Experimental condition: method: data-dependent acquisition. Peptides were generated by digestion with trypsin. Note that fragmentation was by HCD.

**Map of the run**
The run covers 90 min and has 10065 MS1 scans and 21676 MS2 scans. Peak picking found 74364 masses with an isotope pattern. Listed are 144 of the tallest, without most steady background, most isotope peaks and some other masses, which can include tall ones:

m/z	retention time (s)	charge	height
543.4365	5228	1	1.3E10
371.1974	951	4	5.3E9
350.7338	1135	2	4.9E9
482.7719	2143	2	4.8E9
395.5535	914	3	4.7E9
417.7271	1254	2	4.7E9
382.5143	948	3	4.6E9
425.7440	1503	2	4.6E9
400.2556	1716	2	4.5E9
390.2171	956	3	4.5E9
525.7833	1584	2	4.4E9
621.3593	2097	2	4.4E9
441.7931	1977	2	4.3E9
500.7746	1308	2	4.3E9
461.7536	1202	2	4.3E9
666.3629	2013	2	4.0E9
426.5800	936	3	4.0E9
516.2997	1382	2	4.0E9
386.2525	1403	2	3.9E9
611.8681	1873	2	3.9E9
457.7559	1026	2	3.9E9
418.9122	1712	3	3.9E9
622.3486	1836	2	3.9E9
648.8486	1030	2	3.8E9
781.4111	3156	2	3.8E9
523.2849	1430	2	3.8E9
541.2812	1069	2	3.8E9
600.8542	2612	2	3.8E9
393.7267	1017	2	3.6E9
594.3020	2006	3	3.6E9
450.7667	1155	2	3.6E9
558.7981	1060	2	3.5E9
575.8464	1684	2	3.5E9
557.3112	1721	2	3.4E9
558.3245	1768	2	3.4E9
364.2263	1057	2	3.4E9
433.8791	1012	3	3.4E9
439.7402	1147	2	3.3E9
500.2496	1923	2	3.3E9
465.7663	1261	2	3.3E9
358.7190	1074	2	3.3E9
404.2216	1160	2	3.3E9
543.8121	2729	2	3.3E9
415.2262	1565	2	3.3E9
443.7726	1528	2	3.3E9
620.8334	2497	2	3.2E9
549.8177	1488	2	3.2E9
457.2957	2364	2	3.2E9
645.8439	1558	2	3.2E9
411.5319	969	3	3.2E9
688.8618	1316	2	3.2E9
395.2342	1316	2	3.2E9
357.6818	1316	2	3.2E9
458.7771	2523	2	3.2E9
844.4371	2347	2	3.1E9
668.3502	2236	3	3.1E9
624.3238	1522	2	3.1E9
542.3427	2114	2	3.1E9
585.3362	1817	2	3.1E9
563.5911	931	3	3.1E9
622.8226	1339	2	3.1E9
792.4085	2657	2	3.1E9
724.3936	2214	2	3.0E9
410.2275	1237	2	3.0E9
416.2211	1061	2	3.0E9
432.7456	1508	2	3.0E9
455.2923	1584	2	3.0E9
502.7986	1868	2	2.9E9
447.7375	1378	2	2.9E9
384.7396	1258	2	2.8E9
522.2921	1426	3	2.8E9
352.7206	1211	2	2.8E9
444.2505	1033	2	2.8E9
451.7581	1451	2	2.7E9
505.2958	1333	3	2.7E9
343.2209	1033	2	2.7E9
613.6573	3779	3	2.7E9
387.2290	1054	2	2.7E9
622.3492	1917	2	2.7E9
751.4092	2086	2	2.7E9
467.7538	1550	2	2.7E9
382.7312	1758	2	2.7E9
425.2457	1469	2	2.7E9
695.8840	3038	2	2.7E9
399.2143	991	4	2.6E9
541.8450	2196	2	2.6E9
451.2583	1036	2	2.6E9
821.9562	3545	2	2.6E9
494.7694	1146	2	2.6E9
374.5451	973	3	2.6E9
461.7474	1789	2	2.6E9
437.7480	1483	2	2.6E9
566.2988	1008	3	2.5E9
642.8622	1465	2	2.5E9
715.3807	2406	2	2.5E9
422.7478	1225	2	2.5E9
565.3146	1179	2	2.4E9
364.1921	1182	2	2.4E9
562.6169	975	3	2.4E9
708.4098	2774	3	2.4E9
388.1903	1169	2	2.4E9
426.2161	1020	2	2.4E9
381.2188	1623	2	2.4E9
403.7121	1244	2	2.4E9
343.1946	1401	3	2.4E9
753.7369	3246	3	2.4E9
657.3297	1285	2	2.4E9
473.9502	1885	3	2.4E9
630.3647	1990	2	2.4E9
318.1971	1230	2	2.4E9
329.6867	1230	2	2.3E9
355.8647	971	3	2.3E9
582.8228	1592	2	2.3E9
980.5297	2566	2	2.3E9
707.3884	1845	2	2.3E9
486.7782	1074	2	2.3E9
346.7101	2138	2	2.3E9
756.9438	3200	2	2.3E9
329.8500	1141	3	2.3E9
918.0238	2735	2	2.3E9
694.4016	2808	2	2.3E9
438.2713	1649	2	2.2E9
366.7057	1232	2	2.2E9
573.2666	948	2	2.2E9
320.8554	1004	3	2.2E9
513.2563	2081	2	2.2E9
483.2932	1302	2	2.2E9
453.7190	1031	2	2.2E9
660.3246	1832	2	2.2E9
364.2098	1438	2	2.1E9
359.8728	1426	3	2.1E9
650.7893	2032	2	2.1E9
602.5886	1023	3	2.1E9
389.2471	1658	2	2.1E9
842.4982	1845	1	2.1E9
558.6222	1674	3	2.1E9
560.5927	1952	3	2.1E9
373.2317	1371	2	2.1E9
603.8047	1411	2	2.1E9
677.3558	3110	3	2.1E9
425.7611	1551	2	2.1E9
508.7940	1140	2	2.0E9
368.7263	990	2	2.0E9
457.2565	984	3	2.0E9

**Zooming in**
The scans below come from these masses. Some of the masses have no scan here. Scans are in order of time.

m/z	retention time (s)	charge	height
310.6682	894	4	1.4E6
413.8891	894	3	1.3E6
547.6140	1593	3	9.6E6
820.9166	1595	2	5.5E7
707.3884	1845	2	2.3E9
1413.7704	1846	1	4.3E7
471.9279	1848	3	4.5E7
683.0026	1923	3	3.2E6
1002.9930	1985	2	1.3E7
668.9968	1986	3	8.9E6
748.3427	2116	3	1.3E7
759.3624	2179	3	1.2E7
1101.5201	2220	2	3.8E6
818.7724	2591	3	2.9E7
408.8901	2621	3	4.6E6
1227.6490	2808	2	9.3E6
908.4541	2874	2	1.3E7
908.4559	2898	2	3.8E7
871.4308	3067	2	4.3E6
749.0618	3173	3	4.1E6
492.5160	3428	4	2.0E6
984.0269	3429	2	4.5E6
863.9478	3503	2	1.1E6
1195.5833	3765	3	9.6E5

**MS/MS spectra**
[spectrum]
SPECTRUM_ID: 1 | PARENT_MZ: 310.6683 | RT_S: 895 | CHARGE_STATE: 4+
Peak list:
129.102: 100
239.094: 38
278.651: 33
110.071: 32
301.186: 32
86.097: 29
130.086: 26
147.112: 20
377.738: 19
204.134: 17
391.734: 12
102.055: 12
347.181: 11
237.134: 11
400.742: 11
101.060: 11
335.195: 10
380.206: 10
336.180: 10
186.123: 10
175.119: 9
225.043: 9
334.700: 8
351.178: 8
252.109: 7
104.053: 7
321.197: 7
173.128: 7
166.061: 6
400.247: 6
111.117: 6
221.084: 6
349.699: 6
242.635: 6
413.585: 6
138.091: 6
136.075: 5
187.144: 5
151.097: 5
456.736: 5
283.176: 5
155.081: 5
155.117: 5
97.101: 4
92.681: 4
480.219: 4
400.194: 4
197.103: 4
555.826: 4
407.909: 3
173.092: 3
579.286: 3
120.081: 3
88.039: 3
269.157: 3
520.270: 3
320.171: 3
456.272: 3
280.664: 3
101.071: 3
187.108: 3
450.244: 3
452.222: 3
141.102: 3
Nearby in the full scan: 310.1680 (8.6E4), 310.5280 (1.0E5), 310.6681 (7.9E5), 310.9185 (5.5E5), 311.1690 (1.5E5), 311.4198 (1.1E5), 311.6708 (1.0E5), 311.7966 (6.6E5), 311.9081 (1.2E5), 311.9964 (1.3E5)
Sequences that fit:
1. TVHNVEMKPGK | very high, 99%
Peak annotations: 102.055 imm(E), 104.053 imm(M), 110.071 imm(H), 129.102 y1-H2O+, 130.086 y1-NH3+, 147.112 y1+, 151.097 y3++, 173.128 a2+, 186.123 y2-H2O+, 187.108 y2-NH3+, 204.134 y2+, 280.664 y5++, 283.176 y3-H2O+, 301.186 y3+, 320.171 b3-H2O+, 336.180 y6-H2O++, 347.181 y9+++, 351.178 internal VHN, 380.206 y10+++, 450.244 internal VHNV, 452.222 b4+, 480.219 internal HNVE, 520.270 y9++

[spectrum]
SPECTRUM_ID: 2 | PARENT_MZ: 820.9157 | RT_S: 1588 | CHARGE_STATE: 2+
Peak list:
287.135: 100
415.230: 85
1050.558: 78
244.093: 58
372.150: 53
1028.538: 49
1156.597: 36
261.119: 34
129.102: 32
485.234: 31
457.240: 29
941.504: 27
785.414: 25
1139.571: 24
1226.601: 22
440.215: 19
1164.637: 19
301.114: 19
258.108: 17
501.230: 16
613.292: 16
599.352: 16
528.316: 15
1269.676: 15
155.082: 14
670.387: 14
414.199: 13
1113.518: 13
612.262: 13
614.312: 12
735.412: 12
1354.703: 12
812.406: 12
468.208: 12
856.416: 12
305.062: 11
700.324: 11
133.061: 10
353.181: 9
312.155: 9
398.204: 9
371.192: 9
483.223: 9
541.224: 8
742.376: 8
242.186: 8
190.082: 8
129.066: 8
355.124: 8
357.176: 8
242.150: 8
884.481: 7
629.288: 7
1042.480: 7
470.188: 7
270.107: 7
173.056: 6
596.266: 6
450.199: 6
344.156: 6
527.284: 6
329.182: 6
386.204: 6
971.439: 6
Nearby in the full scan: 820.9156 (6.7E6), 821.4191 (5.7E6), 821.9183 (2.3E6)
Sequences that fit:
1. AGDQIQSGVDAAIKPGN | very high, 99%
Peak annotations: 129.066 b2+, 133.061 y1+, 155.082 internal PG, 173.056 y2-NH3+, 190.082 y2+, 242.150 internal QI, 242.186 internal IK, 244.093 b3+, 258.108 internal DAA, 270.107 y3-NH3+, 287.135 y3+, 301.114 internal GDQ, 329.182 internal IQS, 344.156 a4+, 355.124 b4-NH3+, 357.176 internal DQI, 371.192 internal DAAI, 372.150 b4+, 386.204 internal IQSG, 398.204 y4-NH3+, 414.199 internal GDQI, 415.230 y4+, 457.240 a5+, 468.208 b5-NH3+, 485.234 b5+, 528.316 y5+, 596.266 b6-NH3+, 599.352 y6+, 613.292 b6+, 670.387 y7+, 700.324 b7+, 785.414 y8+, 812.406 p-NH3++, 856.416 b9+, 884.481 y9+, 941.504 y10+, 971.439 b10+, 1028.538 y11+, 1042.480 b11+, 1113.518 b12+, 1139.571 y12-NH3+, 1156.597 y12+, 1226.601 b13+, 1269.676 y13+, 1354.703 b14+

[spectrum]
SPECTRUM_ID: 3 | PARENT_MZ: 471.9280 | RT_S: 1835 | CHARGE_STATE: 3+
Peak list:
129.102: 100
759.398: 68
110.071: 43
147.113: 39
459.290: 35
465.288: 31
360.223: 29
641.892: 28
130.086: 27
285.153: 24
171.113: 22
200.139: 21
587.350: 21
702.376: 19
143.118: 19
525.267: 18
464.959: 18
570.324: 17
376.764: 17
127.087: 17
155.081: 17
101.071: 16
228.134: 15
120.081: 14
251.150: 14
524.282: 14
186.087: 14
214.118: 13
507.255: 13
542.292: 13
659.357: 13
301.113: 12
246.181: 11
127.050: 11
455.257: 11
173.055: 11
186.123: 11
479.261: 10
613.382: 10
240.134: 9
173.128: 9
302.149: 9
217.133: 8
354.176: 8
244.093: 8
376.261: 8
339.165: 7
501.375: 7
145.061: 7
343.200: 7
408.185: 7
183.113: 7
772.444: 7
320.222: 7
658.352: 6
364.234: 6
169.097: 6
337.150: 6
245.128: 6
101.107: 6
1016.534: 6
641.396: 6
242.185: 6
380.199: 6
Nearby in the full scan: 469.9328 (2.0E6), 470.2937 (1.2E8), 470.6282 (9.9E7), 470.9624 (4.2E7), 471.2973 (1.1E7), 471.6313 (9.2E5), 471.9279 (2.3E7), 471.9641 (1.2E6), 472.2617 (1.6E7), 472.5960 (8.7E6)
Sequences that fit:
1. VANLGSLGDQVNVK | very high, 99%
Peak annotations: 101.071 imm(Q), 101.107 imm(K), 129.102 y1-H2O+, 130.086 y1-NH3+, 143.118 a2+, 147.113 y1+, 171.113 b2+, 246.181 y2+, 285.153 b3+, 301.113 internal GDQ, 343.200 y3-NH3+, 360.223 y3+, 380.199 y7++, 455.257 b5+, 459.290 y4+, 524.282 b6-H2O+, 525.267 b6-NH3+, 542.292 b6+, 570.324 y5-NH3+, 587.350 y5+, 702.376 y6+, 759.398 y7+, 1016.534 y10+

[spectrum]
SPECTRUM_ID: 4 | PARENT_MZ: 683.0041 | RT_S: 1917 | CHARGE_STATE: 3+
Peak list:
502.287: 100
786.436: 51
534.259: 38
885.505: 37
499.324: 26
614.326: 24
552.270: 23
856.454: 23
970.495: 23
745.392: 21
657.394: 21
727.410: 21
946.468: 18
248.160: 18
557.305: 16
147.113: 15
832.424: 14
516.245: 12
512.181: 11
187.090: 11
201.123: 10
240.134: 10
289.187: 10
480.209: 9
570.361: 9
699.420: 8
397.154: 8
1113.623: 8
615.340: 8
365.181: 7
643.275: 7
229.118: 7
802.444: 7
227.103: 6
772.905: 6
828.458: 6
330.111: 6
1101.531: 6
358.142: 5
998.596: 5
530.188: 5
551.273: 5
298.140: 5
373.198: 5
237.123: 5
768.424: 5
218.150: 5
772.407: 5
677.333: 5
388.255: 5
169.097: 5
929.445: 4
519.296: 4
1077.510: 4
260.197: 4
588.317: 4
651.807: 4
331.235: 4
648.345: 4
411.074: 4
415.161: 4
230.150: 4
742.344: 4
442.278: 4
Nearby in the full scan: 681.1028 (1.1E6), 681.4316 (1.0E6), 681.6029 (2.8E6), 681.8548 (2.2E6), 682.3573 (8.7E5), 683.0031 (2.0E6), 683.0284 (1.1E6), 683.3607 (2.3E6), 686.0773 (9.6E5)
Sequences that fit:
1. RATIDGLENMNSPEMVAAK | very high, 99%
Peak annotations: 147.113 y1+, 201.123 y2-NH3+, 218.150 y2+, 289.187 y3+, 358.142 internal PEM, 373.198 y7++, 388.255 y4+, 442.278 b4+, 519.296 y5+, 551.273 b10++, 557.305 b5+, 614.326 b6+, 648.345 y6+, 651.807 b12++, 677.333 p-NH3+++, 727.410 b7+, 745.392 y7+, 828.458 a8+, 832.424 y8+, 856.454 b8+, 929.445 y9-NH3+, 946.468 y9+, 970.495 b9+, 1077.510 y10+, 1101.531 b10+

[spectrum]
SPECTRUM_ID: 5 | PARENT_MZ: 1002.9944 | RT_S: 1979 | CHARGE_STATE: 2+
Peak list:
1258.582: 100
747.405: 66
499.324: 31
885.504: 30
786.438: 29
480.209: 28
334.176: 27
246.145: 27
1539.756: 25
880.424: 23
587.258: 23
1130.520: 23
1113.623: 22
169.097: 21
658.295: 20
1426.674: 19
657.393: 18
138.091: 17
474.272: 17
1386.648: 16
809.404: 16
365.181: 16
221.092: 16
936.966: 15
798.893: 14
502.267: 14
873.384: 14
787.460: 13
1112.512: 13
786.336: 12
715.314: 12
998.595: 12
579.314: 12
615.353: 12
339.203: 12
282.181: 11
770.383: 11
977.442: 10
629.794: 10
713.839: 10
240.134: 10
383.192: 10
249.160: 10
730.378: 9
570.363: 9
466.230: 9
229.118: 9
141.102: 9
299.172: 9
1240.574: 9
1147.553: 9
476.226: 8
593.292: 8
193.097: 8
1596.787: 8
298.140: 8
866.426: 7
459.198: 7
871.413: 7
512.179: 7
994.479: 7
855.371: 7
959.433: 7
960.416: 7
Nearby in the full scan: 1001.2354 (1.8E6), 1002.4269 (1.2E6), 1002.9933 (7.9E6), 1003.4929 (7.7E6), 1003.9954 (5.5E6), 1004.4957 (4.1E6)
Sequences that fit:
1. SFSHQAGASSK[Acetyl]QPALGYLN | high, 90%
Peak annotations: 141.102 internal PA-CO, 169.097 internal PA, 193.097 internal GY-CO, 221.092 internal GY, 229.118 y2-NH3+, 246.145 y2+, 282.181 internal PAL, 299.172 internal K[Acetyl]Q, 334.176 internal LGY, 339.203 internal PALG, 459.198 b4+, 466.230 y4+, 502.267 internal PALGY, 579.314 y5+, 587.258 b5+, 615.353 internal PALGYL, 629.794 b12++, 658.295 b6+, 713.839 b14++, 715.314 b7+, 730.378 y7-NH3+, 747.405 y7+, 770.383 b15++, 798.893 b16++, 855.371 b9-H2O+, 871.413 b17-H2O++, 873.384 b9+, 880.424 b17++, 936.966 b18++, 960.416 b10+, 994.479 p-NH3++, 1112.512 b11-H2O+, 1130.520 b11+, 1240.574 b12-H2O+, 1258.582 b12+, 1426.674 b14+, 1539.756 b15+, 1596.787 b16+

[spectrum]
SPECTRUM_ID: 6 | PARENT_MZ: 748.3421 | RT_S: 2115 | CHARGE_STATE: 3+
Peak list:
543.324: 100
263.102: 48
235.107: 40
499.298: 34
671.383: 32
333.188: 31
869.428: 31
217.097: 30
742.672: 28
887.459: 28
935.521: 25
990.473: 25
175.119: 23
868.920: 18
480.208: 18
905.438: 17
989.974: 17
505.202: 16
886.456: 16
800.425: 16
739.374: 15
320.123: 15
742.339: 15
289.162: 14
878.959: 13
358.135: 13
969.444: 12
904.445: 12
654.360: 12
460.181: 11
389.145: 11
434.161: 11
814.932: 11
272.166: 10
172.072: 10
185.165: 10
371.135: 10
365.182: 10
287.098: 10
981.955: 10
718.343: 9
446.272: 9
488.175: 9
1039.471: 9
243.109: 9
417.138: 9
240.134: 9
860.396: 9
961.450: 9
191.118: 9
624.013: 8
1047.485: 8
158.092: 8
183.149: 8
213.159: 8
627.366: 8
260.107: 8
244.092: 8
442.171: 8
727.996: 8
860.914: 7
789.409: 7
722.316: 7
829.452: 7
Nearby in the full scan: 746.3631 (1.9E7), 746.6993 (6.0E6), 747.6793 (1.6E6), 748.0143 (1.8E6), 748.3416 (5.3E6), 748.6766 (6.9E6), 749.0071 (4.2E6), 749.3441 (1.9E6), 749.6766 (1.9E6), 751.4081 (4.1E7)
Sequences that fit: no confident match

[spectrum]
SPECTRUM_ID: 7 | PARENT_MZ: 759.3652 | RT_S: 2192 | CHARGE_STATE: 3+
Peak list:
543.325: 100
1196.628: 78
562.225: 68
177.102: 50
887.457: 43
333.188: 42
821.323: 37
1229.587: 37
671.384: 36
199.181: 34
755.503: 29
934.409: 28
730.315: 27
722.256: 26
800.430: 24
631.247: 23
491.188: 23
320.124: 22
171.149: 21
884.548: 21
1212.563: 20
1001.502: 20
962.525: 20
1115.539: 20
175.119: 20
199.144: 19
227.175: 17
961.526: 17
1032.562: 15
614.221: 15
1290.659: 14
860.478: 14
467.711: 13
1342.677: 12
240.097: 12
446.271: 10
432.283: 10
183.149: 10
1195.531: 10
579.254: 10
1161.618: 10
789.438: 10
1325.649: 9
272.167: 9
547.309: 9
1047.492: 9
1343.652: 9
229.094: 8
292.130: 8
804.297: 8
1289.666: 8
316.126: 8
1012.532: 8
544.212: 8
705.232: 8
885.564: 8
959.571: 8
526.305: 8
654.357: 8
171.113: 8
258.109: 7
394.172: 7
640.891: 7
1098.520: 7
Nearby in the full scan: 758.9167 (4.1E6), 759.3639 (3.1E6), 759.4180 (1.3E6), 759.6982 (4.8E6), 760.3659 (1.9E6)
Sequences that fit:
1. [Carbamidomethyl]-FDGNAC[Carbamidomethyl]VILNNNSEQPIGTR | very low, 25%
2. [Carbamidomethyl]-FDGNAC[Carbamidomethyl]VLLNNNSEQPIGTR | very low, 25%
3. FD[Carbamidomethyl]GNAC[Carbamidomethyl]VILNNNSEQPIGTR | very low, 20%
Peak annotations (best match): 171.113 internal IG, 175.119 y1+, 177.102 a1+, 199.181 internal IL-CO, 227.175 internal IL, 229.094 internal NN, 240.097 internal EQ-H2O, 258.109 internal EQ, 272.167 y5++, 292.130 a2+, 316.126 internal NNS, 320.124 b2+, 333.188 y3+, 446.271 y4+, 491.188 b4+, 543.325 y5+, 544.212 b5-H2O+, 562.225 b5+, 654.357 y6-NH3+, 671.384 y6+, 705.232 b6-NH3+, 722.256 b6+, 800.430 y7+, 804.297 b7-NH3+, 821.323 b7+, 887.457 y8+, 934.409 b8+, 1001.502 y9+, 1047.492 b9+, 1098.520 y10-NH3+, 1115.539 y10+, 1212.563 y11-NH3+, 1229.587 y11+, 1325.649 y12-NH3+, 1342.677 y12+

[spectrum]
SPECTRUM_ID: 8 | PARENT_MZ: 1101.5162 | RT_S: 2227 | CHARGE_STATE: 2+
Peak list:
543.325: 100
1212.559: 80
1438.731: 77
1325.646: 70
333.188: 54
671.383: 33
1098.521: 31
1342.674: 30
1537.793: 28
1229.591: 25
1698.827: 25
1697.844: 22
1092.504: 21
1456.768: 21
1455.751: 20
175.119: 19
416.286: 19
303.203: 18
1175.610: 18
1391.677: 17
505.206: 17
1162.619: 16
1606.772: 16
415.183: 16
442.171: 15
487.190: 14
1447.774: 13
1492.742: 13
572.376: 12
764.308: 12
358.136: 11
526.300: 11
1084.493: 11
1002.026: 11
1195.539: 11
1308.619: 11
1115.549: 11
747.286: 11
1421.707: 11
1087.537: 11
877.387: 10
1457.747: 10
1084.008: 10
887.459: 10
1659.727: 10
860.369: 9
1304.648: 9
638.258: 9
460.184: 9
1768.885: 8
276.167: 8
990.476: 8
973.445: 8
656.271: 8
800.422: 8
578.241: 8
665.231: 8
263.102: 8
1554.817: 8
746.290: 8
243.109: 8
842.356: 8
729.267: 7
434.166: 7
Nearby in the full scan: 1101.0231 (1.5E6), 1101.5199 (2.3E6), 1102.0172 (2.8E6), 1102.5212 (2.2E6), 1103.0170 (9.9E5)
Sequences that fit:
1. FDGNAC[Carbamidomethyl]VILN[Ammonia-loss]NNSEQPIGTR | very low, 25%
2. FDGNAC[Carbamidomethyl]VILNNN[Ammonia-loss]SEQPIGTR | very low, 15%
3. FDGNAC[Carbamidomethyl]VLLNNN[Ammonia-loss]SEQPIGTR | very low, 15%
4. FDGNAC[Carbamidomethyl]VILNN[Ammonia-loss]NSEQPIGTR | very low, 15%
Peak annotations (best match): 175.119 y1+, 243.109 internal GNA, 263.102 b2+, 276.167 y2+, 333.188 y3+, 358.136 internal DGNA, 434.166 b4+, 487.190 b5-H2O+, 505.206 b5+, 526.300 y5-NH3+, 543.325 y5+, 665.231 b6+, 671.383 y6+, 746.290 b7-H2O+, 747.286 b7-NH3+, 764.308 b7+, 800.422 y7+, 860.369 b8-NH3+, 877.387 b8+, 887.459 y8+, 973.445 b9-NH3+, 990.476 b9+, 1092.504 p-H2O++, 1098.521 y10-NH3+, 1115.549 y10+, 1195.539 y11-NH3+, 1212.559 y11+, 1308.619 y12-NH3+, 1325.646 y12+, 1421.707 y13-NH3+, 1438.731 y13+, 1537.793 y14+, 1659.727 b15+, 1697.844 y15+, 1768.885 y16+

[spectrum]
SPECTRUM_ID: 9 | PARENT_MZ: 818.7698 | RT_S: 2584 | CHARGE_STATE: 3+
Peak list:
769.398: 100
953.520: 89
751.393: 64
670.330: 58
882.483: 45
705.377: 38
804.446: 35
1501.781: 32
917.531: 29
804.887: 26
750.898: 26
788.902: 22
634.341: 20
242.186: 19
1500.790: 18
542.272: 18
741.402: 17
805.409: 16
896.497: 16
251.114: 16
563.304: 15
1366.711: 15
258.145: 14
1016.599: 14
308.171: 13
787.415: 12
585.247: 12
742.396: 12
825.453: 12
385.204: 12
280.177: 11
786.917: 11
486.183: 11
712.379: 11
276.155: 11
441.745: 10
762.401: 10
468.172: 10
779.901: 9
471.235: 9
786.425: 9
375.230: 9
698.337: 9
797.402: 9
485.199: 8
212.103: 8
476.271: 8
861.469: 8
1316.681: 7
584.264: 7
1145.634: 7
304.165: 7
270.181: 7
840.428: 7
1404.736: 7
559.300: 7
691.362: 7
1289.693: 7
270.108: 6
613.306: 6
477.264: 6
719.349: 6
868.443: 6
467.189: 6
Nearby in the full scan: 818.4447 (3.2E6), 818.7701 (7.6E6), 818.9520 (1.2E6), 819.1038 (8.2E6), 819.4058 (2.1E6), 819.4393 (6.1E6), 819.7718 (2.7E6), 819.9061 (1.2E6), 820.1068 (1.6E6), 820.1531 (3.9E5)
Sequences that fit: unknown

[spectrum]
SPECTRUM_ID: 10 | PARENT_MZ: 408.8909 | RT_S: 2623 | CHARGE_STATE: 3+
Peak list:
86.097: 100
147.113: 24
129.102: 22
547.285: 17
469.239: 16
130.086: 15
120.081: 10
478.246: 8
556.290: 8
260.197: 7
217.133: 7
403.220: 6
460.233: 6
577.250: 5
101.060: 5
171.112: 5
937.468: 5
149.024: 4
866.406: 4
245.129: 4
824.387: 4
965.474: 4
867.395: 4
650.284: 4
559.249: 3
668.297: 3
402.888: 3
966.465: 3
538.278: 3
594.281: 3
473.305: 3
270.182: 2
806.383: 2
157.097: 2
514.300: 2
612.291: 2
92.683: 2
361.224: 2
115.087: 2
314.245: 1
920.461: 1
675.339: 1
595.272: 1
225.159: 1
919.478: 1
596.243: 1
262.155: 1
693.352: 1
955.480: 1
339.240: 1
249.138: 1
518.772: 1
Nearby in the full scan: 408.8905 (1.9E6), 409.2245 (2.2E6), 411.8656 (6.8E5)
Sequences that fit:
1. IGVPFVDGGVIK, carrying an aluminium ion in place of three protons (+23.958 Da) at an undetermined site | high, 90%
Peak annotations: 86.097 imm(L/I), 120.081 imm(F), 129.102 y1-H2O+, 130.086 y1-NH3+, 147.113 y1+, 157.097 internal GV, 171.112 b2+, 217.133 internal PF-CO, 245.129 internal PF, 260.197 y2+, 270.182 b3+, 402.888 p-H2O+++, 403.220 p-NH3+++, 469.239 y9-H2O++, 473.305 y5+, 478.246 y9++, 514.300 b5+, 518.772 y10-H2O++, 547.285 y11-H2O++, 556.290 y11++, 594.281 y6-H2O+, 595.272 y6-NH3+, 612.291 y6+, 693.352 y7-H2O+, 866.406 b9+, 937.468 y9-H2O+, 955.480 y9+, 965.474 b10+

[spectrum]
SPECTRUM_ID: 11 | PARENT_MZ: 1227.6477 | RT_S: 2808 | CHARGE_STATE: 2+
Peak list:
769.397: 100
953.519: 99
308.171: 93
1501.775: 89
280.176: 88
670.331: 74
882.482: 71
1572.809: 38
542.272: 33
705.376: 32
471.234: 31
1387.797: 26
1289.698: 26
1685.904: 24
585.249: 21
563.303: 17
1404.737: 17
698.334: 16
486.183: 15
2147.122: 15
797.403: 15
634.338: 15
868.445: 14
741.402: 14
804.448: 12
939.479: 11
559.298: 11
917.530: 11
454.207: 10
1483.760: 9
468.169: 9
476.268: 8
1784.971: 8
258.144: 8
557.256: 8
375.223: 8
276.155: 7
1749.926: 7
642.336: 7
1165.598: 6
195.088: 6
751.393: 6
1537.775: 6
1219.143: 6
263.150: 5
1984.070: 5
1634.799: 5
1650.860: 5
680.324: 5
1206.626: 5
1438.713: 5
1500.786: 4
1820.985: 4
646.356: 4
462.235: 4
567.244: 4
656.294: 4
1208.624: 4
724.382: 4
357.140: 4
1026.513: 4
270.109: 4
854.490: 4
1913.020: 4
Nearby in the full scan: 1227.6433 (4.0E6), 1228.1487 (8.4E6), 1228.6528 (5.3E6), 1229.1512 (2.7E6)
Sequences that fit: no peptide assigned

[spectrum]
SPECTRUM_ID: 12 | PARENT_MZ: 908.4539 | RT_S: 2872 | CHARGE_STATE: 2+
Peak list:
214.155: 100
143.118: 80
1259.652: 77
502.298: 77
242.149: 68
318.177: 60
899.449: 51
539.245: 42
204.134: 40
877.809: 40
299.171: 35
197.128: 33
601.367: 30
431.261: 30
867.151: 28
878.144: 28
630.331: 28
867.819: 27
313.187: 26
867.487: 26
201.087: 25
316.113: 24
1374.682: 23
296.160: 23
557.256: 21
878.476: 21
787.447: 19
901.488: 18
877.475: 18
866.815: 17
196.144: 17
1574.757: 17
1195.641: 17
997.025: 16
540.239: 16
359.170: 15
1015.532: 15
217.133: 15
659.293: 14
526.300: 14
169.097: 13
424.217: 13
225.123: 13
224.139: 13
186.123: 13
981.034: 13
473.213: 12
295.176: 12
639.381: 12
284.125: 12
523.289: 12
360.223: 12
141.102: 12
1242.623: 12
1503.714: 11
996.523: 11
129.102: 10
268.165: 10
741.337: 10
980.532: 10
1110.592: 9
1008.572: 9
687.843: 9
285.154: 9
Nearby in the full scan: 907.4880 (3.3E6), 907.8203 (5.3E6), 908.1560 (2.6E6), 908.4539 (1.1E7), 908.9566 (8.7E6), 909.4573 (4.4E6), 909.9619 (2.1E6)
Sequences that fit: unassigned

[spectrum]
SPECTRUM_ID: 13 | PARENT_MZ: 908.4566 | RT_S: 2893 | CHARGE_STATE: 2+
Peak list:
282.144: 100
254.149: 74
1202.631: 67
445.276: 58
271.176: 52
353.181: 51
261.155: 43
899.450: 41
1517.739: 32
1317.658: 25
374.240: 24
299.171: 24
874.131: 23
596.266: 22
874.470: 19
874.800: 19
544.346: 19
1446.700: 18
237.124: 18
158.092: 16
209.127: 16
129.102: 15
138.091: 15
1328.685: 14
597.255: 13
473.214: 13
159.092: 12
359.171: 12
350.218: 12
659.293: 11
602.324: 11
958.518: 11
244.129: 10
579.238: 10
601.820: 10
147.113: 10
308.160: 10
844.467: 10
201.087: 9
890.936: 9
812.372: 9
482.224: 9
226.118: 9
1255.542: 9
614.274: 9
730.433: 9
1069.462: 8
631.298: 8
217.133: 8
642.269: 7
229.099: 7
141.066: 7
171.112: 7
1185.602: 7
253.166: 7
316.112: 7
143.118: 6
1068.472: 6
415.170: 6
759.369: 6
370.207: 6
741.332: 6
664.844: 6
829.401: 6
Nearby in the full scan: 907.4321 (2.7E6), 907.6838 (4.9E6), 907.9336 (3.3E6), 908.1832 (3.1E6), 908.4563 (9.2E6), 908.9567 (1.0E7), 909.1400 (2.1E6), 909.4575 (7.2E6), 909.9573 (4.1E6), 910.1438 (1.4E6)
Sequences that fit: none found

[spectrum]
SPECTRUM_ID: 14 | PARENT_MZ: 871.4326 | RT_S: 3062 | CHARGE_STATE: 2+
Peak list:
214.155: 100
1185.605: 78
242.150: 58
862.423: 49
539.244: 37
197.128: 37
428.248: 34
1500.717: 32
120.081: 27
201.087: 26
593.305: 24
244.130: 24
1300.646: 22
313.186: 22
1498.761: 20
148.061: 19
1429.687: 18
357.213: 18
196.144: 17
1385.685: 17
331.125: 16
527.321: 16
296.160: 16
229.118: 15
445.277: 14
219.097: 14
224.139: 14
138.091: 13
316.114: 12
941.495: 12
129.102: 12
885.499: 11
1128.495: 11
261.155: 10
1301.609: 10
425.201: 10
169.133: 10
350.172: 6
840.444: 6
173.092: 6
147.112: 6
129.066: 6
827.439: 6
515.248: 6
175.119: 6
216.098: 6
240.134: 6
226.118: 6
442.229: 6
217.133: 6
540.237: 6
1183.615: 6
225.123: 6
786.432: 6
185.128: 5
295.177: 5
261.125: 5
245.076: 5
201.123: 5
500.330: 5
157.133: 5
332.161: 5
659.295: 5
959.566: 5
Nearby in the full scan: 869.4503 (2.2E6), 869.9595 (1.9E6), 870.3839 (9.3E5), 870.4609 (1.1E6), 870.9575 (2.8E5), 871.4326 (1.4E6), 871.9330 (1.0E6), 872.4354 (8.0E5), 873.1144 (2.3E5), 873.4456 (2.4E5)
Sequences that fit: not identified

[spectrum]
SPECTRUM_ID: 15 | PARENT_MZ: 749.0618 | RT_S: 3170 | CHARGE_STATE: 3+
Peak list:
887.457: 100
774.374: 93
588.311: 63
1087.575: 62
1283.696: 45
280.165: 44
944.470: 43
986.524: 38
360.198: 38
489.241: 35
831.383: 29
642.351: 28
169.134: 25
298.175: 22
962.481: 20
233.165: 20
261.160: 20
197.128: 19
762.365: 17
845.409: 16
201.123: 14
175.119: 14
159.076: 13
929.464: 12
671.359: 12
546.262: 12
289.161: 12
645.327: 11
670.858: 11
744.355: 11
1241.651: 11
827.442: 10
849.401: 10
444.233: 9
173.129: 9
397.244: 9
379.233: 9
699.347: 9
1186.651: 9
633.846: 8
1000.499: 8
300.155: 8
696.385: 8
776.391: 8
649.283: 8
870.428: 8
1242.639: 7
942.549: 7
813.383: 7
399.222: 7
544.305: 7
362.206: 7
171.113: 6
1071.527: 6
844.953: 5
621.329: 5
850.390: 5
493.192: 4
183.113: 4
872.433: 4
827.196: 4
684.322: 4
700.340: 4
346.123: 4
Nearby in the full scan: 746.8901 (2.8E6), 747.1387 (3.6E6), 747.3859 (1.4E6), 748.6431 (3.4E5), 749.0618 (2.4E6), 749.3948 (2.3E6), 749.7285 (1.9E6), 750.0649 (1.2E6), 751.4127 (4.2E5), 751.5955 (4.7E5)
Sequences that fit:
1. IFTEDGVSIPVTVIE[Carbamidomethyl]VEANR | moderate, 70%
Peak annotations: 169.134 internal PV-CO, 173.129 internal SI-CO, 175.119 y1+, 183.113 internal SI-H2O, 197.128 internal PV, 201.123 internal SI, 233.165 a2+, 261.160 b2+, 280.165 internal SIP-H2O, 289.161 y2+, 298.175 internal SIP, 300.155 internal IE[Carbamidomethyl], 346.123 internal TED, 360.198 y3+, 362.206 b3+, 397.244 internal VSIP, 399.222 internal VIE[Carbamidomethyl], 444.233 y7++, 489.241 y4+, 493.192 internal FTED, 588.311 y5+, 642.351 y11++, 744.355 b7-H2O+, 762.365 b7+, 774.374 y6+, 831.383 b8-H2O+, 849.401 b8+, 870.428 y7-NH3+, 887.457 y7+, 944.470 b9-H2O+, 962.481 b9+, 986.524 y8+, 1087.575 y9+, 1186.651 y10+, 1241.651 b12-H2O+, 1283.696 y11+

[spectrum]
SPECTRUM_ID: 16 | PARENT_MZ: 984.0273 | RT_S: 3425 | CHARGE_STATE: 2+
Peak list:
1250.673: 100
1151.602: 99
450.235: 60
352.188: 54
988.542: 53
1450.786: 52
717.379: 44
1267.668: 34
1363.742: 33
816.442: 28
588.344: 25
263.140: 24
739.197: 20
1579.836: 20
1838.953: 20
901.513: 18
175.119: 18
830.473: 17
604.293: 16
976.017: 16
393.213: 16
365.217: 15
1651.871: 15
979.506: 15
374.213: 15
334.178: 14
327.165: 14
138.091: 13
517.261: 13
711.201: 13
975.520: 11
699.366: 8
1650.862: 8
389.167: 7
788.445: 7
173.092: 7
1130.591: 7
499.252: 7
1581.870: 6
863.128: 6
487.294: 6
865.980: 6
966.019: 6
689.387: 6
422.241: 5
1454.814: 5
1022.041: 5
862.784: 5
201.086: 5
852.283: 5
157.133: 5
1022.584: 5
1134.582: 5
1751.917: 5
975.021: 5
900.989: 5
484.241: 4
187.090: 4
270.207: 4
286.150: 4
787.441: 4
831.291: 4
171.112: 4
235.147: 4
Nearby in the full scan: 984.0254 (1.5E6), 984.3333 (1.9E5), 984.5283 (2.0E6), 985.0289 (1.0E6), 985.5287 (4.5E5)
Sequences that fit:
1. KSTAESIVYSALETLAQR | very high, 99%
Peak annotations: 173.092 internal TA, 175.119 y1+, 201.086 internal AE, 263.140 internal VY, 286.150 y2-NH3+, 374.213 y3+, 389.167 internal STAE, 487.294 y4+, 499.252 b5-H2O+, 517.261 b5+, 588.344 y5+, 604.293 b6+, 689.387 a7+, 699.366 b7-H2O+, 717.379 b7+, 788.445 a8+, 816.442 b8+, 830.473 y7+, 901.513 y8+, 975.021 p-H2O++, 975.520 p-NH3++, 976.017 p-NH3++ 13C, 979.506 b9+, 988.542 y9+, 1134.582 y10-NH3+, 1151.602 y10+, 1250.673 b12+, 1363.742 y12+, 1450.786 y13+, 1579.836 y14+, 1650.862 y15+, 1751.917 y16+, 1838.953 y17+

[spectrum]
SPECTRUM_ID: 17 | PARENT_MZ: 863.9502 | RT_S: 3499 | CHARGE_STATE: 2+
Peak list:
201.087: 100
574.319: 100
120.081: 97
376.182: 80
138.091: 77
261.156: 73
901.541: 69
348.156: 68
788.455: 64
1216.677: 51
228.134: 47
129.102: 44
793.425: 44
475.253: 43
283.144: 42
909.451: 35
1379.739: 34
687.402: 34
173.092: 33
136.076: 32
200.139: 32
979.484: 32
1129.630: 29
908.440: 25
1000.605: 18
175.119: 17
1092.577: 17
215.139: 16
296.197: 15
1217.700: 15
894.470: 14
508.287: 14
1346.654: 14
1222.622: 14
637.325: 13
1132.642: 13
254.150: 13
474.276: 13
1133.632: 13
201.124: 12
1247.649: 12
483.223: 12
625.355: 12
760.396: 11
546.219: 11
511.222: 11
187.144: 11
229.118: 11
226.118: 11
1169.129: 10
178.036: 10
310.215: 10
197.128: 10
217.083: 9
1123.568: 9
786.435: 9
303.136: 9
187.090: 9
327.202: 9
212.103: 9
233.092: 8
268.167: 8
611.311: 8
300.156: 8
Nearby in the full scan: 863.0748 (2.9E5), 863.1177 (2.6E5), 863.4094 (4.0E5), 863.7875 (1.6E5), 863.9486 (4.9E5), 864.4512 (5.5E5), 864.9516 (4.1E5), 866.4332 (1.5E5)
Sequences that fit:
1. AEFYSEVLTIVVD[Carbamidomethyl]GK | very low, 15%
2. AEFYSEVLTIVVDGK[Carbamidomethyl] | very low, 10%
Too few site-determining ions to place the modification firmly.
Peak annotations (best match): 120.081 imm(F), 129.102 y1-H2O+, 136.076 imm(Y), 173.092 a2+, 187.144 internal LT-CO, 197.128 internal LT-H2O, 201.087 b2+, 201.124 internal EV-CO, 215.139 internal LT, 217.083 internal SE, 229.118 internal EV, 348.156 b3+, 376.182 y3+, 475.253 y4+, 483.223 a4+, 511.222 b4+, 574.319 y5+, 687.402 y6+, 788.455 y7+, 901.541 y8+, 1000.605 y9+, 1216.677 y11+, 1379.739 y12+

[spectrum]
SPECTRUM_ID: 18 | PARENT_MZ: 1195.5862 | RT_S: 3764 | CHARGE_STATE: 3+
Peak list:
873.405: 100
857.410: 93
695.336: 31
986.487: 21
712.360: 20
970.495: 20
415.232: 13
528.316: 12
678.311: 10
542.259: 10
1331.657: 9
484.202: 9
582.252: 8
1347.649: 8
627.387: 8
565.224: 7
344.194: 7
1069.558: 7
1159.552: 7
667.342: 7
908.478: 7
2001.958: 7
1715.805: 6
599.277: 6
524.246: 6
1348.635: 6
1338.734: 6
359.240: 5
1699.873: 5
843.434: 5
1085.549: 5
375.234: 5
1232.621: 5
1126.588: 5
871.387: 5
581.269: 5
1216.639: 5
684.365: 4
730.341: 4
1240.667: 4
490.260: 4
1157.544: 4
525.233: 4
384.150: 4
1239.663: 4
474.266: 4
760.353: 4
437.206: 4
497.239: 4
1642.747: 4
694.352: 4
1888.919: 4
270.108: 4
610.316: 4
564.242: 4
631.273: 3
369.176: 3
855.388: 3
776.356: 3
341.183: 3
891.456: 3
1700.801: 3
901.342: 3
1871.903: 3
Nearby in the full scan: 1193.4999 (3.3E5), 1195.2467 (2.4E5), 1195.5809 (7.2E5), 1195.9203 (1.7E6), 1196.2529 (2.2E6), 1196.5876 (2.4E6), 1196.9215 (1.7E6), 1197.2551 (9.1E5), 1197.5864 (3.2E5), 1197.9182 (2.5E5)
Sequences that fit:
1. EANNLGIPVFAIVDTNSNPDGVDYVIPGNDDAIR | high, 90%
Peak annotations: 270.108 internal PDG, 344.194 internal PVF, 359.240 y3+, 369.176 internal PDGV, 384.150 internal NPDG, 415.232 internal PVFA, 474.266 y4+, 484.202 internal PDGVD, 524.246 b5-H2O+, 525.233 b5-NH3+, 528.316 internal PVFAI, 542.259 b5+, 581.269 b6-H2O+, 582.252 b6-NH3+, 599.277 b6+, 627.387 internal PVFAIV, 684.365 a7+, 694.352 b7-H2O+, 695.336 b7-NH3+, 712.360 b7+, 760.353 y7+, 857.410 y8+, 891.456 b9-NH3+, 908.478 b9+, 970.495 y9+, 1069.558 y10+, 1126.588 b11+, 1232.621 y11+, 1239.663 b12+, 1240.667 b12+ 13C, 1338.734 b13+, 1347.649 y12+, 1715.805 y16+

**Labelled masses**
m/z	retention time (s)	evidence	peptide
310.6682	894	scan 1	TVHNVEMKPGK
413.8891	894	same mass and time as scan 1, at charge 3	TVHNVEMKPGK
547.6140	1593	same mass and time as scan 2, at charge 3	AGDQIQSGVDAAIKPGN
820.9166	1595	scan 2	AGDQIQSGVDAAIKPGN
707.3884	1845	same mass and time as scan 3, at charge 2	VANLGSLGDQVNVK
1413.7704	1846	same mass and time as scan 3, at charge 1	VANLGSLGDQVNVK
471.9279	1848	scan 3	VANLGSLGDQVNVK
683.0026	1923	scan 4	RATIDGLENMNSPEMVAAK
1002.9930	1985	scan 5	SFSHQAGASSK[Acetyl]QPALGYLN
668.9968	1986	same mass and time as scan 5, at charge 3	SFSHQAGASSK[Acetyl]QPALGYLN
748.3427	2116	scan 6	no label
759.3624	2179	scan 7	[Carbamidomethyl]-FDGNAC[Carbamidomethyl]VILNNNSEQPIGTR (only a guess)
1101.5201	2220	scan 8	FDGNAC[Carbamidomethyl]VILN[Ammonia-loss]NNSEQPIGTR (only a guess)
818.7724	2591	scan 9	no label
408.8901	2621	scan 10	IGVPFVDGGVIK, carrying an aluminium ion in place of three protons (+23.958 Da) at an undetermined site
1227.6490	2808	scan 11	no label
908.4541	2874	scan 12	no label
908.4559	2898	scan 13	no label
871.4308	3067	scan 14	no label
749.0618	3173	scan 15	IFTEDGVSIPVTVIE[Carbamidomethyl]VEANR (uncertain)
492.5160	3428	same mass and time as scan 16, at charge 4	KSTAESIVYSALETLAQR
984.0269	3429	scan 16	KSTAESIVYSALETLAQR
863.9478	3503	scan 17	AEFYSEVLTIVVD[Carbamidomethyl]GK (only a guess)
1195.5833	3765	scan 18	EANNLGIPVFAIVDTNSNPDGVDYVIPGNDDAIR